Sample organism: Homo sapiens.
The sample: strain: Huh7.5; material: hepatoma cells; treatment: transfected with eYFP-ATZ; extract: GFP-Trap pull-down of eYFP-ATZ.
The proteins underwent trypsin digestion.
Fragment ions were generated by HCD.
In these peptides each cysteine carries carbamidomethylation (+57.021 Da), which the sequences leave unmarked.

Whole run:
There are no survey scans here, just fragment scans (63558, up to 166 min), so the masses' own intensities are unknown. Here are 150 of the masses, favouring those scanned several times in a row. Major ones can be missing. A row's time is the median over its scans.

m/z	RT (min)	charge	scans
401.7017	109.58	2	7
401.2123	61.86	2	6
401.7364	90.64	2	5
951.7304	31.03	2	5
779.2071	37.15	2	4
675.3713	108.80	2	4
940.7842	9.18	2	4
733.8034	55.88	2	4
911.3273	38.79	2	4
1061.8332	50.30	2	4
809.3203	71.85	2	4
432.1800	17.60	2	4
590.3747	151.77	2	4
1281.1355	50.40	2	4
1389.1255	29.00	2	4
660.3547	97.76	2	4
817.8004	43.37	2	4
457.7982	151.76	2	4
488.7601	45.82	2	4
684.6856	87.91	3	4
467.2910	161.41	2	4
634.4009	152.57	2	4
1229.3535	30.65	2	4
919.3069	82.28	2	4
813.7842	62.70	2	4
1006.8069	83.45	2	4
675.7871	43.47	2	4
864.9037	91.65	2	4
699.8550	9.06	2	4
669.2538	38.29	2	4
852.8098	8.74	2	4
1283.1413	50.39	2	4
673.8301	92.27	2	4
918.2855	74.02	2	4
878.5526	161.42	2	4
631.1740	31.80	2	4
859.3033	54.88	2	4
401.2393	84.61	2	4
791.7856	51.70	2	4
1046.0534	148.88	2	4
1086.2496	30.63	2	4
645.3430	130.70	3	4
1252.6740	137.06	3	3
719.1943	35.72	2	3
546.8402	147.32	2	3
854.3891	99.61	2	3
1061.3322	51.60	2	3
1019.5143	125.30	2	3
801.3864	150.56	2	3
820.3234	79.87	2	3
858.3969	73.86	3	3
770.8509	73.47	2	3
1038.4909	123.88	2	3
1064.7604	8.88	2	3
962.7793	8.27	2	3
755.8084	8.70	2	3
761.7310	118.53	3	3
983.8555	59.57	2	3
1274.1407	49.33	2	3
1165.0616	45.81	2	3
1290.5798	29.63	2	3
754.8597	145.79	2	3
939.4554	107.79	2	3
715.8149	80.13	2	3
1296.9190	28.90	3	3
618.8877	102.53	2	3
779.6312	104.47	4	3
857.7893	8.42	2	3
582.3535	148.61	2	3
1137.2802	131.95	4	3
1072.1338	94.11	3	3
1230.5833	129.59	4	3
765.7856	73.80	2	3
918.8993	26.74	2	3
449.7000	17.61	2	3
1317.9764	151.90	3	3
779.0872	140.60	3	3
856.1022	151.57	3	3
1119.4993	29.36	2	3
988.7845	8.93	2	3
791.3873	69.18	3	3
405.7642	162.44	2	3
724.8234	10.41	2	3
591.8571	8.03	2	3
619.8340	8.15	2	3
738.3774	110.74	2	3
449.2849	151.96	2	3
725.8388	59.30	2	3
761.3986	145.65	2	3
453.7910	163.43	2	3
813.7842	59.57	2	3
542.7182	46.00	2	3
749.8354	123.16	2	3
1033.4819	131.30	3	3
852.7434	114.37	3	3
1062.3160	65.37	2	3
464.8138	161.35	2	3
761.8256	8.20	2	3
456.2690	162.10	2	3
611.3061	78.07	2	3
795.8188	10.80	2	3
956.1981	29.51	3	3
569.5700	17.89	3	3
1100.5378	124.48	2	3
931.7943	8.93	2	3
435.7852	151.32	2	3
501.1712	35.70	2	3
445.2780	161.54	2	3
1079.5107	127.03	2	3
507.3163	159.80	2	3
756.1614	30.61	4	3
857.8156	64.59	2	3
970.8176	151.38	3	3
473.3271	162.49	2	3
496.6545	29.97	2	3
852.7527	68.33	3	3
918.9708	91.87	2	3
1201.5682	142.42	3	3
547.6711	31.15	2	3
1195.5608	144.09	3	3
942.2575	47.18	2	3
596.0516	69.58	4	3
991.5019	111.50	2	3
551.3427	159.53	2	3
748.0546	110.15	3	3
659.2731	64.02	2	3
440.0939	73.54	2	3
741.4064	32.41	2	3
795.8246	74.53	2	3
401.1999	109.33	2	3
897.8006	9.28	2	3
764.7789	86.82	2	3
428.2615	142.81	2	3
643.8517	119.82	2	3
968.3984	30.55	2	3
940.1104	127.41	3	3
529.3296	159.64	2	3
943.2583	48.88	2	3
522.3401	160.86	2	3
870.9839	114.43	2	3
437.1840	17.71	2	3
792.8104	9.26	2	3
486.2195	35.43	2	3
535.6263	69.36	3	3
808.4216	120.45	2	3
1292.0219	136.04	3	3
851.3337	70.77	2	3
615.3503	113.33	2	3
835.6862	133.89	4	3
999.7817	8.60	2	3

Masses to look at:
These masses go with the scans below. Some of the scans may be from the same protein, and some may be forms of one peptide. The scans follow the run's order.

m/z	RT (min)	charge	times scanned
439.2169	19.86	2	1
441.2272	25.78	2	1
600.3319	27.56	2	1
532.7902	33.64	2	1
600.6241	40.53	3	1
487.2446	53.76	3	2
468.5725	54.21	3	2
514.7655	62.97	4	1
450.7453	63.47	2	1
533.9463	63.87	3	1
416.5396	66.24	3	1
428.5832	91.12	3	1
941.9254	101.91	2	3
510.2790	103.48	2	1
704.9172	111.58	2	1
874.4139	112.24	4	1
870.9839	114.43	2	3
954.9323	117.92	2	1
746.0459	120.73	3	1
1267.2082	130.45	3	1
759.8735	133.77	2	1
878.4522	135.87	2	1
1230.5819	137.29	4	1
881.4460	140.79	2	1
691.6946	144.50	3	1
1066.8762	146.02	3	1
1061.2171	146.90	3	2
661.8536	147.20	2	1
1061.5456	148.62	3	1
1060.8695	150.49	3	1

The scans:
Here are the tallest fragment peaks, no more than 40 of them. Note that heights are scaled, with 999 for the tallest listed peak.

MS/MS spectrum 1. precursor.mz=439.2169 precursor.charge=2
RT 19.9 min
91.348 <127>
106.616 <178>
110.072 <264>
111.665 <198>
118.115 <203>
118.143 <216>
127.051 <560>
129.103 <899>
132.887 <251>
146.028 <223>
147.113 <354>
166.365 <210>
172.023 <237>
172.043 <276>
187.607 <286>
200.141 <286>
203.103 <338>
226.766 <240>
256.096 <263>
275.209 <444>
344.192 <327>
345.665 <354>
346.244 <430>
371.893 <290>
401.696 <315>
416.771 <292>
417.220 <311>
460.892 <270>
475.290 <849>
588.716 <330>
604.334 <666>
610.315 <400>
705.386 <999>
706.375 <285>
What each peak is:
129.103 y1-H2O
147.113 y1
256.096 b3-H2O
275.209 y2
344.192 y6-H2O++
346.244 y3
401.696 y7-H2O++
475.290 y4
604.334 y5
705.386 y6
Shortlist:
#1 GDTEEAKK [99%]
Protein: Alpha-1-antitrypsin (SERPINA1, P01009)

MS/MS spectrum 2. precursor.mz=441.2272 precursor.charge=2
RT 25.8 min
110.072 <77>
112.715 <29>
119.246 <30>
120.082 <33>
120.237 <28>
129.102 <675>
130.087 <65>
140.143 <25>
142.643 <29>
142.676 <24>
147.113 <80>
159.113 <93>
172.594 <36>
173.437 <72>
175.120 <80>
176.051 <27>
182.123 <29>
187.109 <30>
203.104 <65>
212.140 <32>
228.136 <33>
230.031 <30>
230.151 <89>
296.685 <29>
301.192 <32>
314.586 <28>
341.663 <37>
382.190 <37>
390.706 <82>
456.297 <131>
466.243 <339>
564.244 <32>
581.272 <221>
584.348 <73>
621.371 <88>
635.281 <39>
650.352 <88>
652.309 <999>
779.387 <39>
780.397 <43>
What each peak is:
120.082 imm F
175.120 y1
212.140 b2-H2O
230.151 b2
301.192 b3
382.190 y7-NH3++
390.706 y7++
466.243 y4
564.244 y5-NH3
581.272 y5
635.281 y6-NH3
652.309 y6
780.397 y7
Shortlist:
#1 TKADGSFR [99%]
Protein: BOS complex subunit NOMO1 (NOMO1, Q15155) (or a close relative)

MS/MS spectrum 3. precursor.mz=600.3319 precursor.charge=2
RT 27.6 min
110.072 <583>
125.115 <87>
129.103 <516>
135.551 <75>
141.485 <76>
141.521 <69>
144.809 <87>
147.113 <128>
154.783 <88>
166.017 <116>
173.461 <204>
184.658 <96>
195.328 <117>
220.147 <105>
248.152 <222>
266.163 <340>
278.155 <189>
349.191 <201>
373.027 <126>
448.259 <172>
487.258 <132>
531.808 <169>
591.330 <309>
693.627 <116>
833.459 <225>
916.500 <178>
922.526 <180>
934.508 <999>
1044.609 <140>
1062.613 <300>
What each peak is:
110.072 imm H
129.103 y1-H2O
147.113 y1
248.152 b2-H2O
266.163 b2
278.155 y2
349.191 y3
448.259 y4
531.808 y10++
591.330 prec-H2O++
833.459 y8
916.500 y9-H2O
922.526 b9
934.508 y9
1044.609 y10-H2O
1062.613 y10
Shortlist:
#1 HKTTGQVVAMK [99%]
Protein: Cyclin-dependent kinase 1 (CDK1, P06493)

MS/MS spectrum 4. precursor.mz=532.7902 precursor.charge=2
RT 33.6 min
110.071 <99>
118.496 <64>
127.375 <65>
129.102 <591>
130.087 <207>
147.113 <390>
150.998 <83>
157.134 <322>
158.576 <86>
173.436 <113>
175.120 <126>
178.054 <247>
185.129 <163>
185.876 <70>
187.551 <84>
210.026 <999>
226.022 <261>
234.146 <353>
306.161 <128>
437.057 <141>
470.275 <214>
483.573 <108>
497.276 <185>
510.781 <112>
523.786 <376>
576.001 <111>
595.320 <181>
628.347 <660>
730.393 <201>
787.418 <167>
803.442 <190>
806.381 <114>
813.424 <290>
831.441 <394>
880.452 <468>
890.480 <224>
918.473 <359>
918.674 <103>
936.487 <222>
What each peak is:
129.102 y1-H2O
130.087 y1-NH3
147.113 y1
157.134 a2
185.129 b2
234.146 y2
470.275 b4
497.276 y8++
523.786 prec-H2O++
730.393 b6
803.442 a7
813.424 b7-H2O
831.441 b7
880.452 y7
890.480 a8
918.473 b8
Shortlist:
#1 ALERPYTSK [99%]
Protein: N-acetylneuraminate-9-phosphate synthase (NANS, Q9NR45)

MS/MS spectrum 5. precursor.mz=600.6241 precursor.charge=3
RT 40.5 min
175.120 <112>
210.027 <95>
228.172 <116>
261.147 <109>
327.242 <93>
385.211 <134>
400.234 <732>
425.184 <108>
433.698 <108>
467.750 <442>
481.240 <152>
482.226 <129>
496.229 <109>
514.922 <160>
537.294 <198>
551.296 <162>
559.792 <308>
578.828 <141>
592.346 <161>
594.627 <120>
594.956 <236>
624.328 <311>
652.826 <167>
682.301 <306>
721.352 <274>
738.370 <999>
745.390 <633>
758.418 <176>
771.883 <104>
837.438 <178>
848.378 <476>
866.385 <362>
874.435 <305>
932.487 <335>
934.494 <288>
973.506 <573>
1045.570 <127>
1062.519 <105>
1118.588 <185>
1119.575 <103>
What each peak is:
175.120 y1
400.234 y3
425.184 int(THGE)
433.698 b8++
467.750 y8++
481.240 y13+++
482.226 b9++
496.229 b4
514.922 y14+++
537.294 y4
559.792 y10++
594.627 prec-H2O+++
594.956 prec-NH3+++
624.328 y5
652.826 y12++
682.301 b6
721.352 y13++
738.370 y6
771.883 y14++
837.438 y7
848.378 b8-H2O
866.385 b8
934.494 y8
1062.519 b10
1118.588 y10
Shortlist:
#1 WATHGEPSPVNSHPQR [99%]
Protein: Glutamine--fructose-6-phosphate aminotransferase [isomerizing] 1 (GFPT1, Q06210)

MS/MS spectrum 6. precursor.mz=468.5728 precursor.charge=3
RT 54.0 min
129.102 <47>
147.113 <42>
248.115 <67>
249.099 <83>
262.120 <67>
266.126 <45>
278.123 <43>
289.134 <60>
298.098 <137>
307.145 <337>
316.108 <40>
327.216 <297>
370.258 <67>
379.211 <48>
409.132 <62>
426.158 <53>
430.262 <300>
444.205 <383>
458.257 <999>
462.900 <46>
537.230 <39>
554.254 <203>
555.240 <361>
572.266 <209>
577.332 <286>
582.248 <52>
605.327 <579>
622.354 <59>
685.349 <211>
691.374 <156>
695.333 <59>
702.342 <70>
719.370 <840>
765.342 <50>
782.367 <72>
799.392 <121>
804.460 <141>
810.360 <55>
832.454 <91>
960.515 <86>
What each peak is:
129.102 y1-H2O
147.113 y1
262.120 int(FN)
266.126 int(QH)
278.123 y4-NH3++
289.134 y2-H2O
298.098 int(HC)
307.145 y2
327.216 b3
379.211 int(IQH)
426.158 int(QHC)
430.262 a4
444.205 y3
458.257 b4
462.900 prec-NH3+++
554.254 y4-H2O
555.240 y4-NH3
572.266 y4
577.332 a5
605.327 b5
685.349 y5
691.374 a6
702.342 b6-NH3
719.370 b6
782.367 y6-NH3
799.392 y6
804.460 a7
832.454 b7
960.515 b8
Shortlist:
#1 RLGMFNIQHCK [99%]
Protein: Alpha-1-antitrypsin (SERPINA1, P01009)

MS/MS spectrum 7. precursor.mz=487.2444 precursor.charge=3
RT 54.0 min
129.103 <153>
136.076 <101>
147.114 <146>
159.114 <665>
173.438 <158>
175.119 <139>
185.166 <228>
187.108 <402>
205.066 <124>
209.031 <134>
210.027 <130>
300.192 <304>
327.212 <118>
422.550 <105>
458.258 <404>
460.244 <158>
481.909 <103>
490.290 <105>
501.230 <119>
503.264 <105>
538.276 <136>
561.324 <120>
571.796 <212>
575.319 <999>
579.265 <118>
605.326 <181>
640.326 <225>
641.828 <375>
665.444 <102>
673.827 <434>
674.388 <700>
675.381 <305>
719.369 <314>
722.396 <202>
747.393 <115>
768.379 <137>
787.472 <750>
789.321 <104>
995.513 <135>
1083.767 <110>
What each peak is:
129.103 y1-H2O
147.114 y1
503.264 y3
571.796 y8++
579.265 b5
640.326 y4
641.828 y10-CH4SO++
673.827 y10++
768.379 y5
995.513 y7
Shortlist:
#1 LGM[Oxidation]FNIQHCK[Crotonyl]K [90%]
Protein: Alpha-1-antitrypsin (SERPINA1, P01009)

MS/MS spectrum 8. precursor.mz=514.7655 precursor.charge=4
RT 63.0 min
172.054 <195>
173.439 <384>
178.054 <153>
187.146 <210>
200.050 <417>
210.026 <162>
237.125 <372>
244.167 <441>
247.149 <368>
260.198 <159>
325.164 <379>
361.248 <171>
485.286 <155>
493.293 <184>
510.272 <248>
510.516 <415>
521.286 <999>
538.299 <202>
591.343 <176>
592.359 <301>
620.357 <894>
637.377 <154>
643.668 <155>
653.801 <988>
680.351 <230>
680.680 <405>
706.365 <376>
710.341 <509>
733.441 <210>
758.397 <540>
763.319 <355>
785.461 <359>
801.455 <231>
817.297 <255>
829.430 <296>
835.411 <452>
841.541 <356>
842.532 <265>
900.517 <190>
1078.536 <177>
What each peak is:
260.198 y2
325.164 b3-NH3
361.248 y3
510.272 prec-H2O++++
510.516 prec-NH3++++
521.286 b5-NH3
591.343 y5
620.357 b6-NH3
637.377 b6
653.801 y10++
706.365 y6
710.341 y11++
733.441 b7-NH3
835.411 y7
Shortlist:
#1 QGRPVVICDK[Crotonyl]EDTETIK [35%]
#2 something else [65%]
Protein: Glutamine--fructose-6-phosphate aminotransferase [isomerizing] 1 (GFPT1, Q06210), if the peptide is right

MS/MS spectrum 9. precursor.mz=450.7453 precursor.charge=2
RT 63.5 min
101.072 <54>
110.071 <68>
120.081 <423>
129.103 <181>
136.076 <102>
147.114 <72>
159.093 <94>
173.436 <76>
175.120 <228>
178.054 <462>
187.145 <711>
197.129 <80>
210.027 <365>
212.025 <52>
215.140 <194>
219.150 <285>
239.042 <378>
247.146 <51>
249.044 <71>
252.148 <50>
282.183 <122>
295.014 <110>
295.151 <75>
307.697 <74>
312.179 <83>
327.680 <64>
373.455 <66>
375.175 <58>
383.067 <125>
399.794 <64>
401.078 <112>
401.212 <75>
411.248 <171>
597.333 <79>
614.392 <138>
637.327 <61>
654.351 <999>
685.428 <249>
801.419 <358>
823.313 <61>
What each peak is:
110.071 imm H
120.081 imm F
159.093 imm W
175.120 y1
219.150 a2
247.146 b2
295.151 y2-NH3
312.179 y2
327.680 y5++
401.212 y6++
411.248 y3
597.333 y4
637.327 y5-NH3
654.351 y5
801.419 y6
Shortlist:
#1 VFGWVHR [99%]
Protein: Asparagine--tRNA ligase, cytoplasmic (NARS1, O43776)

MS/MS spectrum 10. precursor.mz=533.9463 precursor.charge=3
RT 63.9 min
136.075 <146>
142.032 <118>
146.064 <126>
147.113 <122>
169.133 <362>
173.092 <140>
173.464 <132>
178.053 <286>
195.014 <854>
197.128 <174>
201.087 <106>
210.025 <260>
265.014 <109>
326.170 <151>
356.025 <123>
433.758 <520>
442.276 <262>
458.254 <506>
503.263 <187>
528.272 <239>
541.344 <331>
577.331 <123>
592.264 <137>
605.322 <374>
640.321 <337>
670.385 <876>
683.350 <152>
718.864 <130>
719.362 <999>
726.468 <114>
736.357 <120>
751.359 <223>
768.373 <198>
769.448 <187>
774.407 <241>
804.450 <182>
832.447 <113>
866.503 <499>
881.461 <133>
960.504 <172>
Compared with scan 7, the neutral mass is about 140.11 Da heavier. The peaks in common include that scan's y1, y3, y4 and y5. Shifted by that mass: that scan's b5 to 719.362 (b6 here).
What each peak is:
147.113 y1
458.254 b4
503.263 y3
528.272 prec-NH3+++
605.322 b5
640.321 y4
719.362 b6
751.359 y5-NH3
768.373 y5
804.450 a7
832.447 b7
881.461 y6
960.504 b8
Shortlist:
#1 RLGMFNIQHCK[Crotonyl]K [85%]
#2 something else [15%]
Protein: Alpha-1-antitrypsin (SERPINA1, P01009)

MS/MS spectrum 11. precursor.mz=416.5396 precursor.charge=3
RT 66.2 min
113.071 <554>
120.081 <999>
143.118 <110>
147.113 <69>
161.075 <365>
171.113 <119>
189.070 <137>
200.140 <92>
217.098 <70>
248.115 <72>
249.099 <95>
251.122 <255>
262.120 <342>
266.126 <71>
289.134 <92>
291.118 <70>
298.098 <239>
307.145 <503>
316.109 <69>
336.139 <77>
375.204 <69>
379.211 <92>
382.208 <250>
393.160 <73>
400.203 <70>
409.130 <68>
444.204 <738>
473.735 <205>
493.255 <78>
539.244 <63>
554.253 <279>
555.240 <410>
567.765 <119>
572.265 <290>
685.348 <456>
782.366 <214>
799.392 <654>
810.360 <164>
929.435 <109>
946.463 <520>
Relative to scan 6, the neutral mass is about 156.10 Da lighter. Recurring here: that scan's y1, y2, y3, y4, y5 and y6. Shifted by that mass: scan 6's b3 to 171.113 (b2 here).
What each peak is:
120.081 imm F
143.118 a2
147.113 y1
161.075 int(GM-CO)
171.113 b2
189.070 int(GM)
262.120 int(FN)
266.126 int(QH)
289.134 y2-H2O
298.098 int(HC)
307.145 y2
336.139 int(GMF)
375.204 int(FNI)
379.211 int(IQH)
393.160 int(MFN)
400.203 y6++
444.204 y3
473.735 y7++
493.255 int(NIQH)
539.244 int(IQHC)
554.253 y4-H2O
555.240 y4-NH3
567.765 y9++
572.265 y4
685.348 y5
782.366 y6-NH3
799.392 y6
929.435 y7-NH3
946.463 y7
Shortlist:
#1 LGMFNIQHCK [99%]
Protein: Alpha-1-antitrypsin (SERPINA1, P01009)

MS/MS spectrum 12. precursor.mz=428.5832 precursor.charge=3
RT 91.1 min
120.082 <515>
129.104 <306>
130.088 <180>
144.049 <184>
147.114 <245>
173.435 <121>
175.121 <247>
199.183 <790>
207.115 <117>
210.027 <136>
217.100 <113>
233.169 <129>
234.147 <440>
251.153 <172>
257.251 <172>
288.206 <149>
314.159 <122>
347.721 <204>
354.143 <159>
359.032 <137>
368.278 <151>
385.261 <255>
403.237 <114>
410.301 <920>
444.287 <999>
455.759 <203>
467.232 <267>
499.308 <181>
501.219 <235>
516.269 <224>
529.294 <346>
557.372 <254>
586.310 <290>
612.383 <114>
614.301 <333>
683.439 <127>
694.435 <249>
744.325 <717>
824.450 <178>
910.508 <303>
What each peak is:
120.082 imm F
129.104 y1-H2O
130.088 y1-NH3
147.114 y1
199.183 a2
234.147 y2
251.153 int(HL)
347.721 y6++
354.143 int(SEH)
403.237 y7-H2O++
444.287 y4
455.759 y8++
467.232 int(SEHL)
529.294 y9++
557.372 y5
694.435 y6
910.508 y8
Shortlist:
#1 IIFSEHLPLSK [99%]
Protein: Exosome complex exonuclease RRP44 (DIS3, Q9Y2L1)

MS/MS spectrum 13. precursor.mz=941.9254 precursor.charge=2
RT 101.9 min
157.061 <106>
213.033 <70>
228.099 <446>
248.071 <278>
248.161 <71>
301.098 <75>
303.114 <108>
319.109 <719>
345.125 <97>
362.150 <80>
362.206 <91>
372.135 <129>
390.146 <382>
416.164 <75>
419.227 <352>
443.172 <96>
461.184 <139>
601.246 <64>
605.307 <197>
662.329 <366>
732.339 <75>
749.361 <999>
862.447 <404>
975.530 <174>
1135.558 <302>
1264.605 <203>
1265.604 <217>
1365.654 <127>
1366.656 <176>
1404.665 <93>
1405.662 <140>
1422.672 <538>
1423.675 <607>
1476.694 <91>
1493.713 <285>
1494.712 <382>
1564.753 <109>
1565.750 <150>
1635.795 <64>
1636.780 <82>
What each peak is:
248.071 b2
248.161 y2
301.098 b3-H2O
303.114 int(CAA)
319.109 b3
362.150 a4
362.206 y3
372.135 b4-H2O
390.146 b4
419.227 y4
443.172 b5-H2O
461.184 b5
601.246 b7-H2O
605.307 y5
662.329 y6
732.339 y7-NH3
749.361 y7
862.447 y8
975.530 y9
1135.558 y10
1264.605 y11
1265.604 y11 isotope
1365.654 y12
1366.656 y12 isotope
1404.665 y13-H2O
1405.662 y13-H2O isotope
1422.672 y13
1423.675 y13 isotope
1476.694 y14-NH3
1493.713 y14
1494.712 y14 isotope
1564.753 y15
1565.750 y15 isotope
1635.795 y16
Shortlist:
#1 SCAAAGTECLISGWGNTK [99%]
Protein: Trypsin (P00761, Sus scrofa), a common contaminant

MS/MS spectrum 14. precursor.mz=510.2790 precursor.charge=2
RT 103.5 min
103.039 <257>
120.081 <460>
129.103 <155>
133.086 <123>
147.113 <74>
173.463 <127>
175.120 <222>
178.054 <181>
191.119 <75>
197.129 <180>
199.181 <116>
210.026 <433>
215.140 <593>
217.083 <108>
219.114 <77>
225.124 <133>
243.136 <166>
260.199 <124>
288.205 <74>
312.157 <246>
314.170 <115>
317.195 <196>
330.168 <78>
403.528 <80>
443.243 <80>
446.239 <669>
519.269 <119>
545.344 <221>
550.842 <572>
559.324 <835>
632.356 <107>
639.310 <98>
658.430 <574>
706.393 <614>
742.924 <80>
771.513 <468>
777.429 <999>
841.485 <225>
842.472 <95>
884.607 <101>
What each peak is:
120.081 imm F
175.120 y1
191.119 int(AF-CO)
215.140 a2
219.114 int(AF)
225.124 b2-H2O
243.136 b2
314.170 b3
317.195 y3
446.239 y4
559.324 y5
706.393 y6
777.429 y7
Shortlist:
#1 ELAFLEAAR [99%]
Protein: Ethanolamine-phosphate cytidylyltransferase (PCYT2, Q99447)

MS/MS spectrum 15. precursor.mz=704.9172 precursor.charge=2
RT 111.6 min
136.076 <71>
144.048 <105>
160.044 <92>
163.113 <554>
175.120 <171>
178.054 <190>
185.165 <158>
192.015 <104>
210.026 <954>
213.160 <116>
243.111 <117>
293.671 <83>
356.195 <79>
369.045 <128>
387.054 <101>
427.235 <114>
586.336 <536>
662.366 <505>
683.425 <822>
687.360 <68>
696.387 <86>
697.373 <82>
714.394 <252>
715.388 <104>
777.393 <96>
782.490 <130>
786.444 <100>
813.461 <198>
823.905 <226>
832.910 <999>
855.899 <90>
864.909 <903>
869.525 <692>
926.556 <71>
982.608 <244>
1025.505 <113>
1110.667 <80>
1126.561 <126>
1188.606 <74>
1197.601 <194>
What each peak is:
175.120 y1
356.195 int(LNQ)
427.235 b4
683.425 y6
782.490 y7
869.525 y8
982.608 y9
1110.667 y10
Shortlist:
#1 ALNQLSVPLGQLR [99%]
Protein: Conserved oligomeric Golgi complex subunit 2 (COG2, Q14746)

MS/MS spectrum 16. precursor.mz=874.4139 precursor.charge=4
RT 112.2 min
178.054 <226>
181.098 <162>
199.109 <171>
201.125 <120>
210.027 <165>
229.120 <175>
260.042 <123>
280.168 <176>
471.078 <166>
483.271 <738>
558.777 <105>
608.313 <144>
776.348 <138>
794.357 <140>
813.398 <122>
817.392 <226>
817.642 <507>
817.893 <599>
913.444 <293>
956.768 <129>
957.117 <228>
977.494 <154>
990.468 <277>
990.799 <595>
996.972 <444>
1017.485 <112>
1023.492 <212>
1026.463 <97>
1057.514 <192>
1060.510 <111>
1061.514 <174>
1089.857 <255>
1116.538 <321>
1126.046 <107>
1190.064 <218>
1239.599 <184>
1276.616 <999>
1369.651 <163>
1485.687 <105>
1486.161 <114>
What each peak is:
201.125 a2
229.120 b2
558.777 y9++
608.313 y10++
817.392 y28++++
817.642 y28++++ isotope
817.893 y28++++ 2nd isotope
956.768 y24+++
990.468 y25+++
990.799 y25+++ isotope
996.972 y17++
1017.485 b9
1023.492 y26+++
1116.538 b10
1190.064 b21++
1239.599 y21++
1485.687 b13-NH3
Shortlist:
#1 IDPTVTMMQVEEKPDVTYSDVGGCKEQIEK[Crotonyl] [20%]
#2 IDPTVTMMQVEEKPDVTYSDVGGCK[Crotonyl]EQIEK [10%]
#3 something else [70%]
Protein: 26S proteasome regulatory subunit 7 (PSMC2, P35998), if the peptide is right

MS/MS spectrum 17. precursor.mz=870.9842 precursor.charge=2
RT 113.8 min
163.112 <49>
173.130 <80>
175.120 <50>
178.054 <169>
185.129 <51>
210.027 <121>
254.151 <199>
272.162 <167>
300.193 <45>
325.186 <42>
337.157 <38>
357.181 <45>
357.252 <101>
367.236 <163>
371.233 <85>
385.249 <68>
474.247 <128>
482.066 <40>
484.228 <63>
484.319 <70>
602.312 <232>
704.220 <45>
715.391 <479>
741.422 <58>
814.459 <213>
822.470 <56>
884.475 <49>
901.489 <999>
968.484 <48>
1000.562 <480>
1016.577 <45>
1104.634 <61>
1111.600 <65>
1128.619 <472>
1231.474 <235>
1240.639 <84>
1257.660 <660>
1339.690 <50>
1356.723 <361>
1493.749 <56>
What each peak is:
175.120 y1
185.129 b2
254.151 b3-H2O
272.162 b3
300.193 int(SIV)
357.181 int(VEQ)
357.252 a4
367.236 b4-H2O
371.233 int(ASIV)
385.249 b4
474.247 y4
484.319 b5
602.312 y5
715.391 y6
741.422 b7
814.459 y7
822.470 b8-H2O
884.475 y8-NH3
901.489 y8
1000.562 y9
1111.600 y10-NH3
1128.619 y10
1240.639 y11-NH3
1257.660 y11
1339.690 y12-NH3
1356.723 y12
Shortlist:
#1 LASIVEQVSVLQNQGR [99%]
Protein: Delta-1-pyrroline-5-carboxylate synthase (ALDH18A1, P54886)

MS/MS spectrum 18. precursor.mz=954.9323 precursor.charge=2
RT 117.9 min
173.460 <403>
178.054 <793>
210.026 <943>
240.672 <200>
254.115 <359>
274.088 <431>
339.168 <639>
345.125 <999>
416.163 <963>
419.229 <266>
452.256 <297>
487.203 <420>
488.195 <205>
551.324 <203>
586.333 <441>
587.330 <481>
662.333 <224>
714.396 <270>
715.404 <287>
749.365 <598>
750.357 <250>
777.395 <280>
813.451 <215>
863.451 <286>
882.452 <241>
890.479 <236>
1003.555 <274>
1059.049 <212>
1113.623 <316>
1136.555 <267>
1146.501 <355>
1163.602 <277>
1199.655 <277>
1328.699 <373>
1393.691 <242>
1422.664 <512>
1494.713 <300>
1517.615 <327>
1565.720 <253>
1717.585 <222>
What each peak is:
274.088 b2
345.125 b3
416.163 b4
419.229 y4
487.203 b5
662.333 y6
749.365 y7
Shortlist:
#1 [Delta:H(2)C(2)]-SCAAAGTECLISGWGNTK [40%]
#2 something else [60%]
Protein: Trypsin (P00761, Sus scrofa), a common contaminant, if the peptide is right

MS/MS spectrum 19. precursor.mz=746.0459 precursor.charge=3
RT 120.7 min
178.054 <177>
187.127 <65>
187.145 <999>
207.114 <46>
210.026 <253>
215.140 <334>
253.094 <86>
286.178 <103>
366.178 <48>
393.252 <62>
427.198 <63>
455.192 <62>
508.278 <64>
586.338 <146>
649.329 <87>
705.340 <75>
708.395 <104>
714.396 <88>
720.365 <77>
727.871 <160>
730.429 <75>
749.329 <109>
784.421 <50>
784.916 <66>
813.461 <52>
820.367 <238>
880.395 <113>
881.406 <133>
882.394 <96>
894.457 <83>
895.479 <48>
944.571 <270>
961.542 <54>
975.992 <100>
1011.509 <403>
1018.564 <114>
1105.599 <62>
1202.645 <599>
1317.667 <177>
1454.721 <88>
What each peak is:
187.145 a2
215.140 b2
253.094 int(HD)
286.178 b3
366.178 int(IHD)
393.252 y3
455.192 int(AYGY)
508.278 y4
708.395 y6
727.871 y14++
784.421 y15++
784.916 y15++ isotope
894.457 y17++
961.542 y9
975.992 y18++
1011.509 y19++
1018.564 y10
1105.599 y11
1202.645 y12
1317.667 y13
1454.721 y14
Shortlist:
#1 TIAYGYIHDPSGGPVSLDFVK [99%]
Protein: Sarcosine dehydrogenase, mitochondrial (SARDH, Q9UL12)

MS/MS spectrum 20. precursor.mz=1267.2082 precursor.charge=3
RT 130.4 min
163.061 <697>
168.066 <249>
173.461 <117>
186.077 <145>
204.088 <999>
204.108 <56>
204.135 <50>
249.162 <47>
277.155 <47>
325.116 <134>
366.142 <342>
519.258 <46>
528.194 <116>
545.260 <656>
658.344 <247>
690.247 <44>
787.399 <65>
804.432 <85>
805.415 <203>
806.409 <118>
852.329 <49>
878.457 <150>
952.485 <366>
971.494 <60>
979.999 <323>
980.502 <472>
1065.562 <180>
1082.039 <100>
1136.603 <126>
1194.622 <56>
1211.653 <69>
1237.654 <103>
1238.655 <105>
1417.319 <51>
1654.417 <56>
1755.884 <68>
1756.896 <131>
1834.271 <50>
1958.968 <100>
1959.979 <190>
What each peak is:
168.066 HexNAc-2H2O oxonium
186.077 HexNAc-H2O oxonium
204.088 HexNAc oxonium
204.135 y2
249.162 a2
277.155 b2
366.142 HexHexNAc oxonium
519.258 b5
528.194 Hex2HexNAc oxonium
545.260 y5
658.344 y6
787.399 b8-NH3
804.432 b8
805.415 y7
878.457 Y0++
952.485 y8
979.999 Y1++
980.502 Y1++ isotope
1065.562 y9
1136.603 y10
1194.622 b11-NH3
1211.653 b11
1237.654 y11
1238.655 y11 isotope
1958.968 Y1
1959.979 Y1 isotope
Shortlist:
#1 YLGNATAIFFLPDEGK plus an N-glycan near 2044 Da; its composition is open [90%]
Protein: Alpha-1-antitrypsin (SERPINA1, P01009)

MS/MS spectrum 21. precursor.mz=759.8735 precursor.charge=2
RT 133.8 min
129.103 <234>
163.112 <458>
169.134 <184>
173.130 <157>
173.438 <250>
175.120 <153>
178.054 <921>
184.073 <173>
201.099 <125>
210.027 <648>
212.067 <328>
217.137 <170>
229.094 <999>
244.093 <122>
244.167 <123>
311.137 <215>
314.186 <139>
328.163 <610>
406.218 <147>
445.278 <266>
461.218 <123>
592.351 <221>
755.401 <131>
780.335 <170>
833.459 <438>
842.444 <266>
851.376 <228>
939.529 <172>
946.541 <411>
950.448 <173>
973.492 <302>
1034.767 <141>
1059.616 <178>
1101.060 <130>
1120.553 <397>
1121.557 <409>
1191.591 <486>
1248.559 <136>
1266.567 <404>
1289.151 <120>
What each peak is:
129.103 y1-H2O
201.099 a2
212.067 b2-NH3
229.094 b2
311.137 b3-NH3
314.186 y3-H2O
328.163 b3
445.278 y4
592.351 y5
842.444 y7
973.492 y8
1120.553 y9
1121.557 y9 isotope
1191.591 y10
Shortlist:
#1 NNVAFMSYFLQGK [99%]
Protein: Coatomer subunit beta' (COPB2, P35606)

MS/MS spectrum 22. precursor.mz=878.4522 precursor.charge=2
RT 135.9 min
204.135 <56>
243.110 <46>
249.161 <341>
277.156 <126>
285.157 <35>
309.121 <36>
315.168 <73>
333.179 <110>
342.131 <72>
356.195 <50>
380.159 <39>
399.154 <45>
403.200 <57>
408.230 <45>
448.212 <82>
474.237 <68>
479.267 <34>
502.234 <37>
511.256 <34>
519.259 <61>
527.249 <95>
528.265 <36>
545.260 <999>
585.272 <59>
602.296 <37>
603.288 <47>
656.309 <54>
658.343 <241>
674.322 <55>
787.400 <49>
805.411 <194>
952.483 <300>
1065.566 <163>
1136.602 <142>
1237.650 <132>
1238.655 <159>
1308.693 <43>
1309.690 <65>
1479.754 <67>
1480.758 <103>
What each peak is:
204.135 y2
243.110 int(GNA)
249.161 a2
277.156 b2
285.157 int(LGN)
315.168 y3-H2O
333.179 y3
342.131 int(PDE)
356.195 int(LGNA)
399.154 int(PDEG)
408.230 int(IFF)
479.267 int(AIFF)
502.234 b5-NH3
519.259 b5
527.249 y5-H2O
545.260 y5
602.296 b6-H2O
658.343 y6
674.322 b7-NH3
787.400 b8-NH3
805.411 y7
952.483 y8
1065.566 y9
1136.602 y10
1237.650 y11
1238.655 y11 isotope
1308.693 b12
1309.690 b12 isotope
1479.754 y14
1480.758 y14 isotope
Shortlist:
#1 YLGNATAIFFLPDEGK [99%]
Protein: Alpha-1-antitrypsin (SERPINA1, P01009)

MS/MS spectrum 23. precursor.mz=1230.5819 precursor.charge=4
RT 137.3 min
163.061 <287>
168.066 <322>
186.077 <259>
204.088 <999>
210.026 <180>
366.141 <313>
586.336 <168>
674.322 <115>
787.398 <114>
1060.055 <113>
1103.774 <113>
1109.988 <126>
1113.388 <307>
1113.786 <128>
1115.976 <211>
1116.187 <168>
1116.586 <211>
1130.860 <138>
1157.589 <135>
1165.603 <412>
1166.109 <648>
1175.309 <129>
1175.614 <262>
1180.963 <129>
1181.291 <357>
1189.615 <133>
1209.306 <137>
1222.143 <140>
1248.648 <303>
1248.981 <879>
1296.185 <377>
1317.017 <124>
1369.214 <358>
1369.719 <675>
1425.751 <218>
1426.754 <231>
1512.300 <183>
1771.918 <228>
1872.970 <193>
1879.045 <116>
What each peak is: none made
Shortlist: unidentified

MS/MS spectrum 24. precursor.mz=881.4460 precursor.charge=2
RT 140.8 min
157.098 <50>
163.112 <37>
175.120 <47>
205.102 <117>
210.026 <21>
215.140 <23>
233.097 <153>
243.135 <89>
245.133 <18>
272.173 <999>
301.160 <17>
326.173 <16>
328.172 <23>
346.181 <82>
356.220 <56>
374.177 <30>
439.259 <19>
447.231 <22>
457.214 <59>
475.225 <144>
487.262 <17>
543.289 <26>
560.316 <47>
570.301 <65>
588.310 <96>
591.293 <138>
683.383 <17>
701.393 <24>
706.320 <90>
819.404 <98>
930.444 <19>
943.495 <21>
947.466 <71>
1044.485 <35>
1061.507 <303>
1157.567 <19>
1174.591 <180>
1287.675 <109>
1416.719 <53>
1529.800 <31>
What each peak is:
175.120 y1
205.102 a2
215.140 int(LE-CO)
233.097 b2
243.135 int(LE)
245.133 int(ML)
272.173 y2
328.172 b3-H2O
346.181 b3
356.220 int(LEL)
374.177 int(MLE)
447.231 a4
457.214 b4-H2O
475.225 b4
487.262 int(MLEL)
560.316 a5
570.301 b5-H2O
588.310 b5
591.293 y5
683.383 b6-H2O
701.393 b6
706.320 y6
819.404 y7
930.444 y8-NH3
943.495 b8
947.466 y8
1044.485 y9-NH3
1061.507 y9
1157.567 y10-NH3
1174.591 y10
1287.675 y11
1416.719 y12
1529.800 y13
Shortlist:
#1 TMLELINQLDGFDPR [99%]
Protein: 26S proteasome regulatory subunit 7 (PSMC2, P35998)

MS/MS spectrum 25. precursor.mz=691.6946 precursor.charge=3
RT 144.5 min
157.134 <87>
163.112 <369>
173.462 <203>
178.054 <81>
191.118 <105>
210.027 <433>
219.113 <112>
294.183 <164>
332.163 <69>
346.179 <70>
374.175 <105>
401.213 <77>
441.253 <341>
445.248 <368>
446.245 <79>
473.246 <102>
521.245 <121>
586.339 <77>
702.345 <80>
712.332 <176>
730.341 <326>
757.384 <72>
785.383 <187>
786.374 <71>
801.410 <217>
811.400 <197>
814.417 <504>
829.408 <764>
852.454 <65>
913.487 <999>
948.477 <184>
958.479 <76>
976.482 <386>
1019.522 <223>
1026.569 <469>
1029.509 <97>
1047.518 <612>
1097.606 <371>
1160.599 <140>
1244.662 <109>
What each peak is:
191.118 int(FA-CO)
219.113 int(FA)
294.183 y2
374.175 int(N[Ammonia-loss]YI)
441.253 y3
521.245 int(N[Ammonia-loss]YIF)
702.345 a6
712.332 b6-H2O
730.341 b6
801.410 a7
811.400 b7-H2O
814.417 y6
829.408 b7
913.487 y7
948.477 a8
976.482 b8
1019.522 a9
1026.569 y8
1029.509 b9-H2O
1047.518 b9
1097.606 y9
1160.599 b10
Shortlist:
#1 ELDRDTVFALVN[Ammonia-loss]YIFFK [70%]
#2 something else [30%]
Protein: Alpha-1-antitrypsin (SERPINA1, P01009), if the peptide is right

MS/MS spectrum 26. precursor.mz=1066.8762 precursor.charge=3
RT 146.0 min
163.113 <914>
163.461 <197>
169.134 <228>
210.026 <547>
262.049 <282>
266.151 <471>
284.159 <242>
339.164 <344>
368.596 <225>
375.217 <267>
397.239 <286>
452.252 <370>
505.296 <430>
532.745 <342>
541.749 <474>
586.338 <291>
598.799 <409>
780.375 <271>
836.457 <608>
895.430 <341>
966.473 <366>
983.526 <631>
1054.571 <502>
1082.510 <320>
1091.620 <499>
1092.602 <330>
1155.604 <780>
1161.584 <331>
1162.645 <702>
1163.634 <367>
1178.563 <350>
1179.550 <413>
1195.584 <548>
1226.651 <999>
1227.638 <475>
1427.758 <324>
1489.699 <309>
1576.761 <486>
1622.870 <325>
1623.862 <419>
What each peak is:
266.151 int(SPV-H2O)
284.159 int(SPV)
505.296 y5
532.745 b10-H2O++
541.749 b10++
780.375 b7
836.457 y8
983.526 y9
1054.571 y10
1091.620 y11-CH4SO
1155.604 y11
1162.645 y12-CH4SO
1178.563 b11-NH3
1195.584 b11
1226.651 y12
1489.699 b13
1576.761 b14
1622.870 y16
1623.862 y16 isotope
Shortlist:
#1 QLAHQSN[Deamidated]STNIFFSPVSIATAFAM[Oxidation]LSLGTK [50%]
#2 QLAHQSNSTN[Deamidated]IFFSPVSIATAFAM[Oxidation]LSLGTK [20%]
#3 Q[Deamidated]LAHQSNSTNIFFSPVSIATAFAM[Oxidation]LSLGTK [10%]
#4 QLAHQ[Deamidated]SNSTNIFFSPVSIATAFAM[Oxidation]LSLGTK [10%]
Protein: Alpha-1-antitrypsin (SERPINA1, P01009)

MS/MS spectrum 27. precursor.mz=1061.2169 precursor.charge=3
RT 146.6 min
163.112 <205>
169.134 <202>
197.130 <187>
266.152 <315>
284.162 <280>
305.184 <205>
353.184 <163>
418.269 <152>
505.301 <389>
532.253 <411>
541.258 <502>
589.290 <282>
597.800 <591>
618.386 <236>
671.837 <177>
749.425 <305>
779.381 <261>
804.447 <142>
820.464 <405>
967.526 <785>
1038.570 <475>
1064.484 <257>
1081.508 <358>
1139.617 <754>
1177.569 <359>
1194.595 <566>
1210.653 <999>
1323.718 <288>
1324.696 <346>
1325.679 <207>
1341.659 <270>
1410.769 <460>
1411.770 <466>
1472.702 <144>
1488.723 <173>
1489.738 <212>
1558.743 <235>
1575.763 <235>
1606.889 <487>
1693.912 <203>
What each peak is:
169.134 int(PV-CO)
197.130 int(PV)
266.152 int(SPV-H2O)
284.162 int(SPV)
305.184 y3
418.269 y4
505.301 y5
532.253 b10-H2O++
541.258 b10++
589.290 b11-NH3++
597.800 b11++
618.386 y6
749.425 y7
779.381 b7
820.464 y8
967.526 y9
1038.570 y10
1064.484 b10-NH3
1081.508 b10
1139.617 y11
1177.569 b11-NH3
1194.595 b11
1210.653 y12
1341.659 b12
1410.769 y14
1411.770 y14 isotope
1488.723 b13
1489.738 b13 isotope
1558.743 b14-NH3
1575.763 b14
1606.889 y16
1693.912 y17
Shortlist:
#1 QLAHQSNSTNIFFSPVSIATAFAMLSLGTK [99%]
Protein: Alpha-1-antitrypsin (SERPINA1, P01009)

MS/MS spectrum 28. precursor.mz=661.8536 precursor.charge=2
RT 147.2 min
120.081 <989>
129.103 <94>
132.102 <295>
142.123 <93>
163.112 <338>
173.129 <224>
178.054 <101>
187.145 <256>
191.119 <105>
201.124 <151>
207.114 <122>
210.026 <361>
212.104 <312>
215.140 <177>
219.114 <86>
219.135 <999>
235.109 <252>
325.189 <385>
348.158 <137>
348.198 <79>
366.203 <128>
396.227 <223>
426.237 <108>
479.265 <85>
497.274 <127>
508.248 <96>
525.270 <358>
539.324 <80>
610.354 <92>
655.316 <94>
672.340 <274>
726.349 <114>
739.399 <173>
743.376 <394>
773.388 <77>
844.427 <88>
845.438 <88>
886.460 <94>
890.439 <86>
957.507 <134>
What each peak is:
120.081 imm F
132.102 y1
187.145 a2
191.119 int(FA-CO)
201.124 y2-H2O
207.114 int(FS-CO)
212.104 int(PN)
215.140 b2
219.114 int(FA)
219.135 y2
235.109 int(FS)
325.189 int(PNL)
348.158 int(AEF)
348.198 y3-H2O
366.203 y3
396.227 int(PNLA)
426.237 b4
525.270 int(PNLAE)
539.324 b5
610.354 b6
672.340 int(PNLAEF)
739.399 b7
886.460 b8
957.507 b9
Shortlist:
#1 ITPNLAEFAFSL [99%]
Protein: Alpha-1-antitrypsin (SERPINA1, P01009)

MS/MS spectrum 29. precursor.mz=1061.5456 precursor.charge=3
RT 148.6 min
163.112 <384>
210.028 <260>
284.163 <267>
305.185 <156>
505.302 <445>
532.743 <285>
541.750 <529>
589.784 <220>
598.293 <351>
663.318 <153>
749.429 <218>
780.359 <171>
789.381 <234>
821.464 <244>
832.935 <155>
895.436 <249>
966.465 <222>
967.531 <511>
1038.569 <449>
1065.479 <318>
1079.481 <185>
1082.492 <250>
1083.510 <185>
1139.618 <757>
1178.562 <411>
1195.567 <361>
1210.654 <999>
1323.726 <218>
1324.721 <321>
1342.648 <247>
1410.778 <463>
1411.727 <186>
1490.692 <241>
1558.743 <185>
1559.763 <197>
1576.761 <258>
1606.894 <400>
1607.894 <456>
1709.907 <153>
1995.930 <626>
Compared with scan 27, the neutral mass is about 0.99 Da heavier. Shared peaks include that scan's y5, y7, y9, y10, y11, y12, y14 and y16. Moved by the same mass, divided by the ion's charge: scan 27's b7 to 780.359, b10 to 1082.492, b10++ to 541.750, b11 to 1195.567, b11++ to 598.293.
What each peak is:
284.163 int(SPV)
305.185 y3
505.302 y5
532.743 b10-H2O++
541.750 b10++
589.784 b11-NH3++
598.293 b11++
663.318 b12-NH3++
749.429 y7
780.359 b7
967.531 y9
1038.569 y10
1065.479 b10-NH3
1082.492 b10
1139.618 y11
1178.562 b11-NH3
1195.567 b11
1210.654 y12
1323.726 y13
1324.721 y13 isotope
1342.648 b12
1410.778 y14
1558.743 b14-H2O
1576.761 b14
1606.894 y16
1607.894 y16 isotope
Shortlist:
#1 QLAHQSN[Deamidated]STNIFFSPVSIATAFAMLSLGTK [50%]
#2 QLAHQSNSTN[Deamidated]IFFSPVSIATAFAMLSLGTK [15%]
#3 QLAHQ[Deamidated]SNSTNIFFSPVSIATAFAMLSLGTK [10%]
#4 Q[Deamidated]LAHQSNSTNIFFSPVSIATAFAMLSLGTK [10%]
Protein: Alpha-1-antitrypsin (SERPINA1, P01009)

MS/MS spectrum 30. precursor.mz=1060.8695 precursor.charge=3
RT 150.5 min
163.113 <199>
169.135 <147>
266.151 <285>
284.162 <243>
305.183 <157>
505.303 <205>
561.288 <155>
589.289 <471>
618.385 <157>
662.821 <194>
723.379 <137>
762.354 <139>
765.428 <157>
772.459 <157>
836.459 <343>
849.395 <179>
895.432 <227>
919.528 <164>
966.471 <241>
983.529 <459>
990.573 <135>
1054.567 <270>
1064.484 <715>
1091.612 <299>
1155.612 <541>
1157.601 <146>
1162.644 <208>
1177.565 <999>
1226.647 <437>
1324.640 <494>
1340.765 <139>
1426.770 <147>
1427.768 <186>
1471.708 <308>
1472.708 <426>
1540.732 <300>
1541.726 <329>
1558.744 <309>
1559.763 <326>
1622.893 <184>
Compared with scan 27, this peptide measures about 1.04 Da lighter. The peaks in common include scan 27's y3, y5 and y6.
What each peak is:
266.151 int(SPV-H2O)
284.162 int(SPV)
305.183 y3
505.303 y5
561.288 b5
589.289 b11++
618.385 y6
662.821 b12++
762.354 b7
765.428 y7
772.459 y8-CH4SO
836.459 y8
849.395 b8
919.528 y9-CH4SO
983.529 y9
990.573 y10-CH4SO
1054.567 y10
1064.484 b10
1091.612 y11-CH4SO
1155.612 y11
1177.565 b11
1226.647 y12
1324.640 b12
1426.770 y14
1427.768 y14 isotope
1471.708 b13
1472.708 b13 isotope
1540.732 b14-H2O
1541.726 b14-NH3
1558.744 b14
1622.893 y16
Shortlist:
#1 [Gln->pyro-Glu]-QLAHQSNSTNIFFSPVSIATAFAM[Oxidation]LSLGTK [99%]
Protein: Alpha-1-antitrypsin (SERPINA1, P01009)

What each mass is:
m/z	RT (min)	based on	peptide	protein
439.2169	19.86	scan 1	GDTEEAKK	SERPINA1
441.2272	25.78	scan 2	TKADGSFR	NOMO1 (or a close relative)
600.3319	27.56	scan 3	HKTTGQVVAMK	CDK1
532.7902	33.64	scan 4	ALERPYTSK	NANS
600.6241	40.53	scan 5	WATHGEPSPVNSHPQR	GFPT1
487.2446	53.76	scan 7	LGM[Oxidation]FNIQHCK[Crotonyl]K	SERPINA1
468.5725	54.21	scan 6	RLGMFNIQHCK	SERPINA1
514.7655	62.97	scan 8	QGRPVVICDK[Crotonyl]EDTETIK (only a guess)	GFPT1, if the peptide is right
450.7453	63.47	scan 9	VFGWVHR	NARS1
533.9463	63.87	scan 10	RLGMFNIQHCK[Crotonyl]K	SERPINA1
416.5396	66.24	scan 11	LGMFNIQHCK	SERPINA1
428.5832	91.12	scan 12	IIFSEHLPLSK	DIS3
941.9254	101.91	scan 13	SCAAAGTECLISGWGNTK	Trypsin (P00761) of Sus scrofa, a contaminant
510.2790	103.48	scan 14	ELAFLEAAR	PCYT2
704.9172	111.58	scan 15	ALNQLSVPLGQLR	COG2
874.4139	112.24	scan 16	IDPTVTMMQVEEKPDVTYSDVGGCKEQIEK[Crotonyl] (only a guess)	PSMC2, if the peptide is right
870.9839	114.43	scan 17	LASIVEQVSVLQNQGR	ALDH18A1
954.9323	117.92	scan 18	[Delta:H(2)C(2)]-SCAAAGTECLISGWGNTK (only a guess)	Trypsin (P00761) of Sus scrofa, a contaminant, if the peptide is right
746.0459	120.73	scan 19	TIAYGYIHDPSGGPVSLDFVK	SARDH
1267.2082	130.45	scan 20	YLGNATAIFFLPDEGK with an N-glycan of about 2044 Da, composition not settled	SERPINA1
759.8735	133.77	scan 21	NNVAFMSYFLQGK	COPB2
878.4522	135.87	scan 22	YLGNATAIFFLPDEGK	SERPINA1
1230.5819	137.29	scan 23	unknown	-
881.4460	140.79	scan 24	TMLELINQLDGFDPR	PSMC2
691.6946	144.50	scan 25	ELDRDTVFALVN[Ammonia-loss]YIFFK (uncertain)	SERPINA1, if the peptide is right
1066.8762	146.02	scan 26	QLAHQSN[Deamidated]STNIFFSPVSIATAFAM[Oxidation]LSLGTK (site uncertain)	SERPINA1
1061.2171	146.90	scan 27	QLAHQSNSTNIFFSPVSIATAFAMLSLGTK	SERPINA1
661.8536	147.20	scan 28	ITPNLAEFAFSL	SERPINA1
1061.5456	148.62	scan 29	QLAHQSN[Deamidated]STNIFFSPVSIATAFAMLSLGTK (site uncertain)	SERPINA1
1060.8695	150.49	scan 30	[Gln->pyro-Glu]-QLAHQSNSTNIFFSPVSIATAFAM[Oxidation]LSLGTK	SERPINA1

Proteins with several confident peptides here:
- Scans 1, 6, 7, 10, 11, 20, 22, 26, 27, 28, 29 and 30: 8 peptides of Alpha-1-antitrypsin (SERPINA1, P01009). These scans cover residues 50-61, 64-93, 172-179, 247-258 and 268-283 of its 418 residues. Scan 25 may belong here too.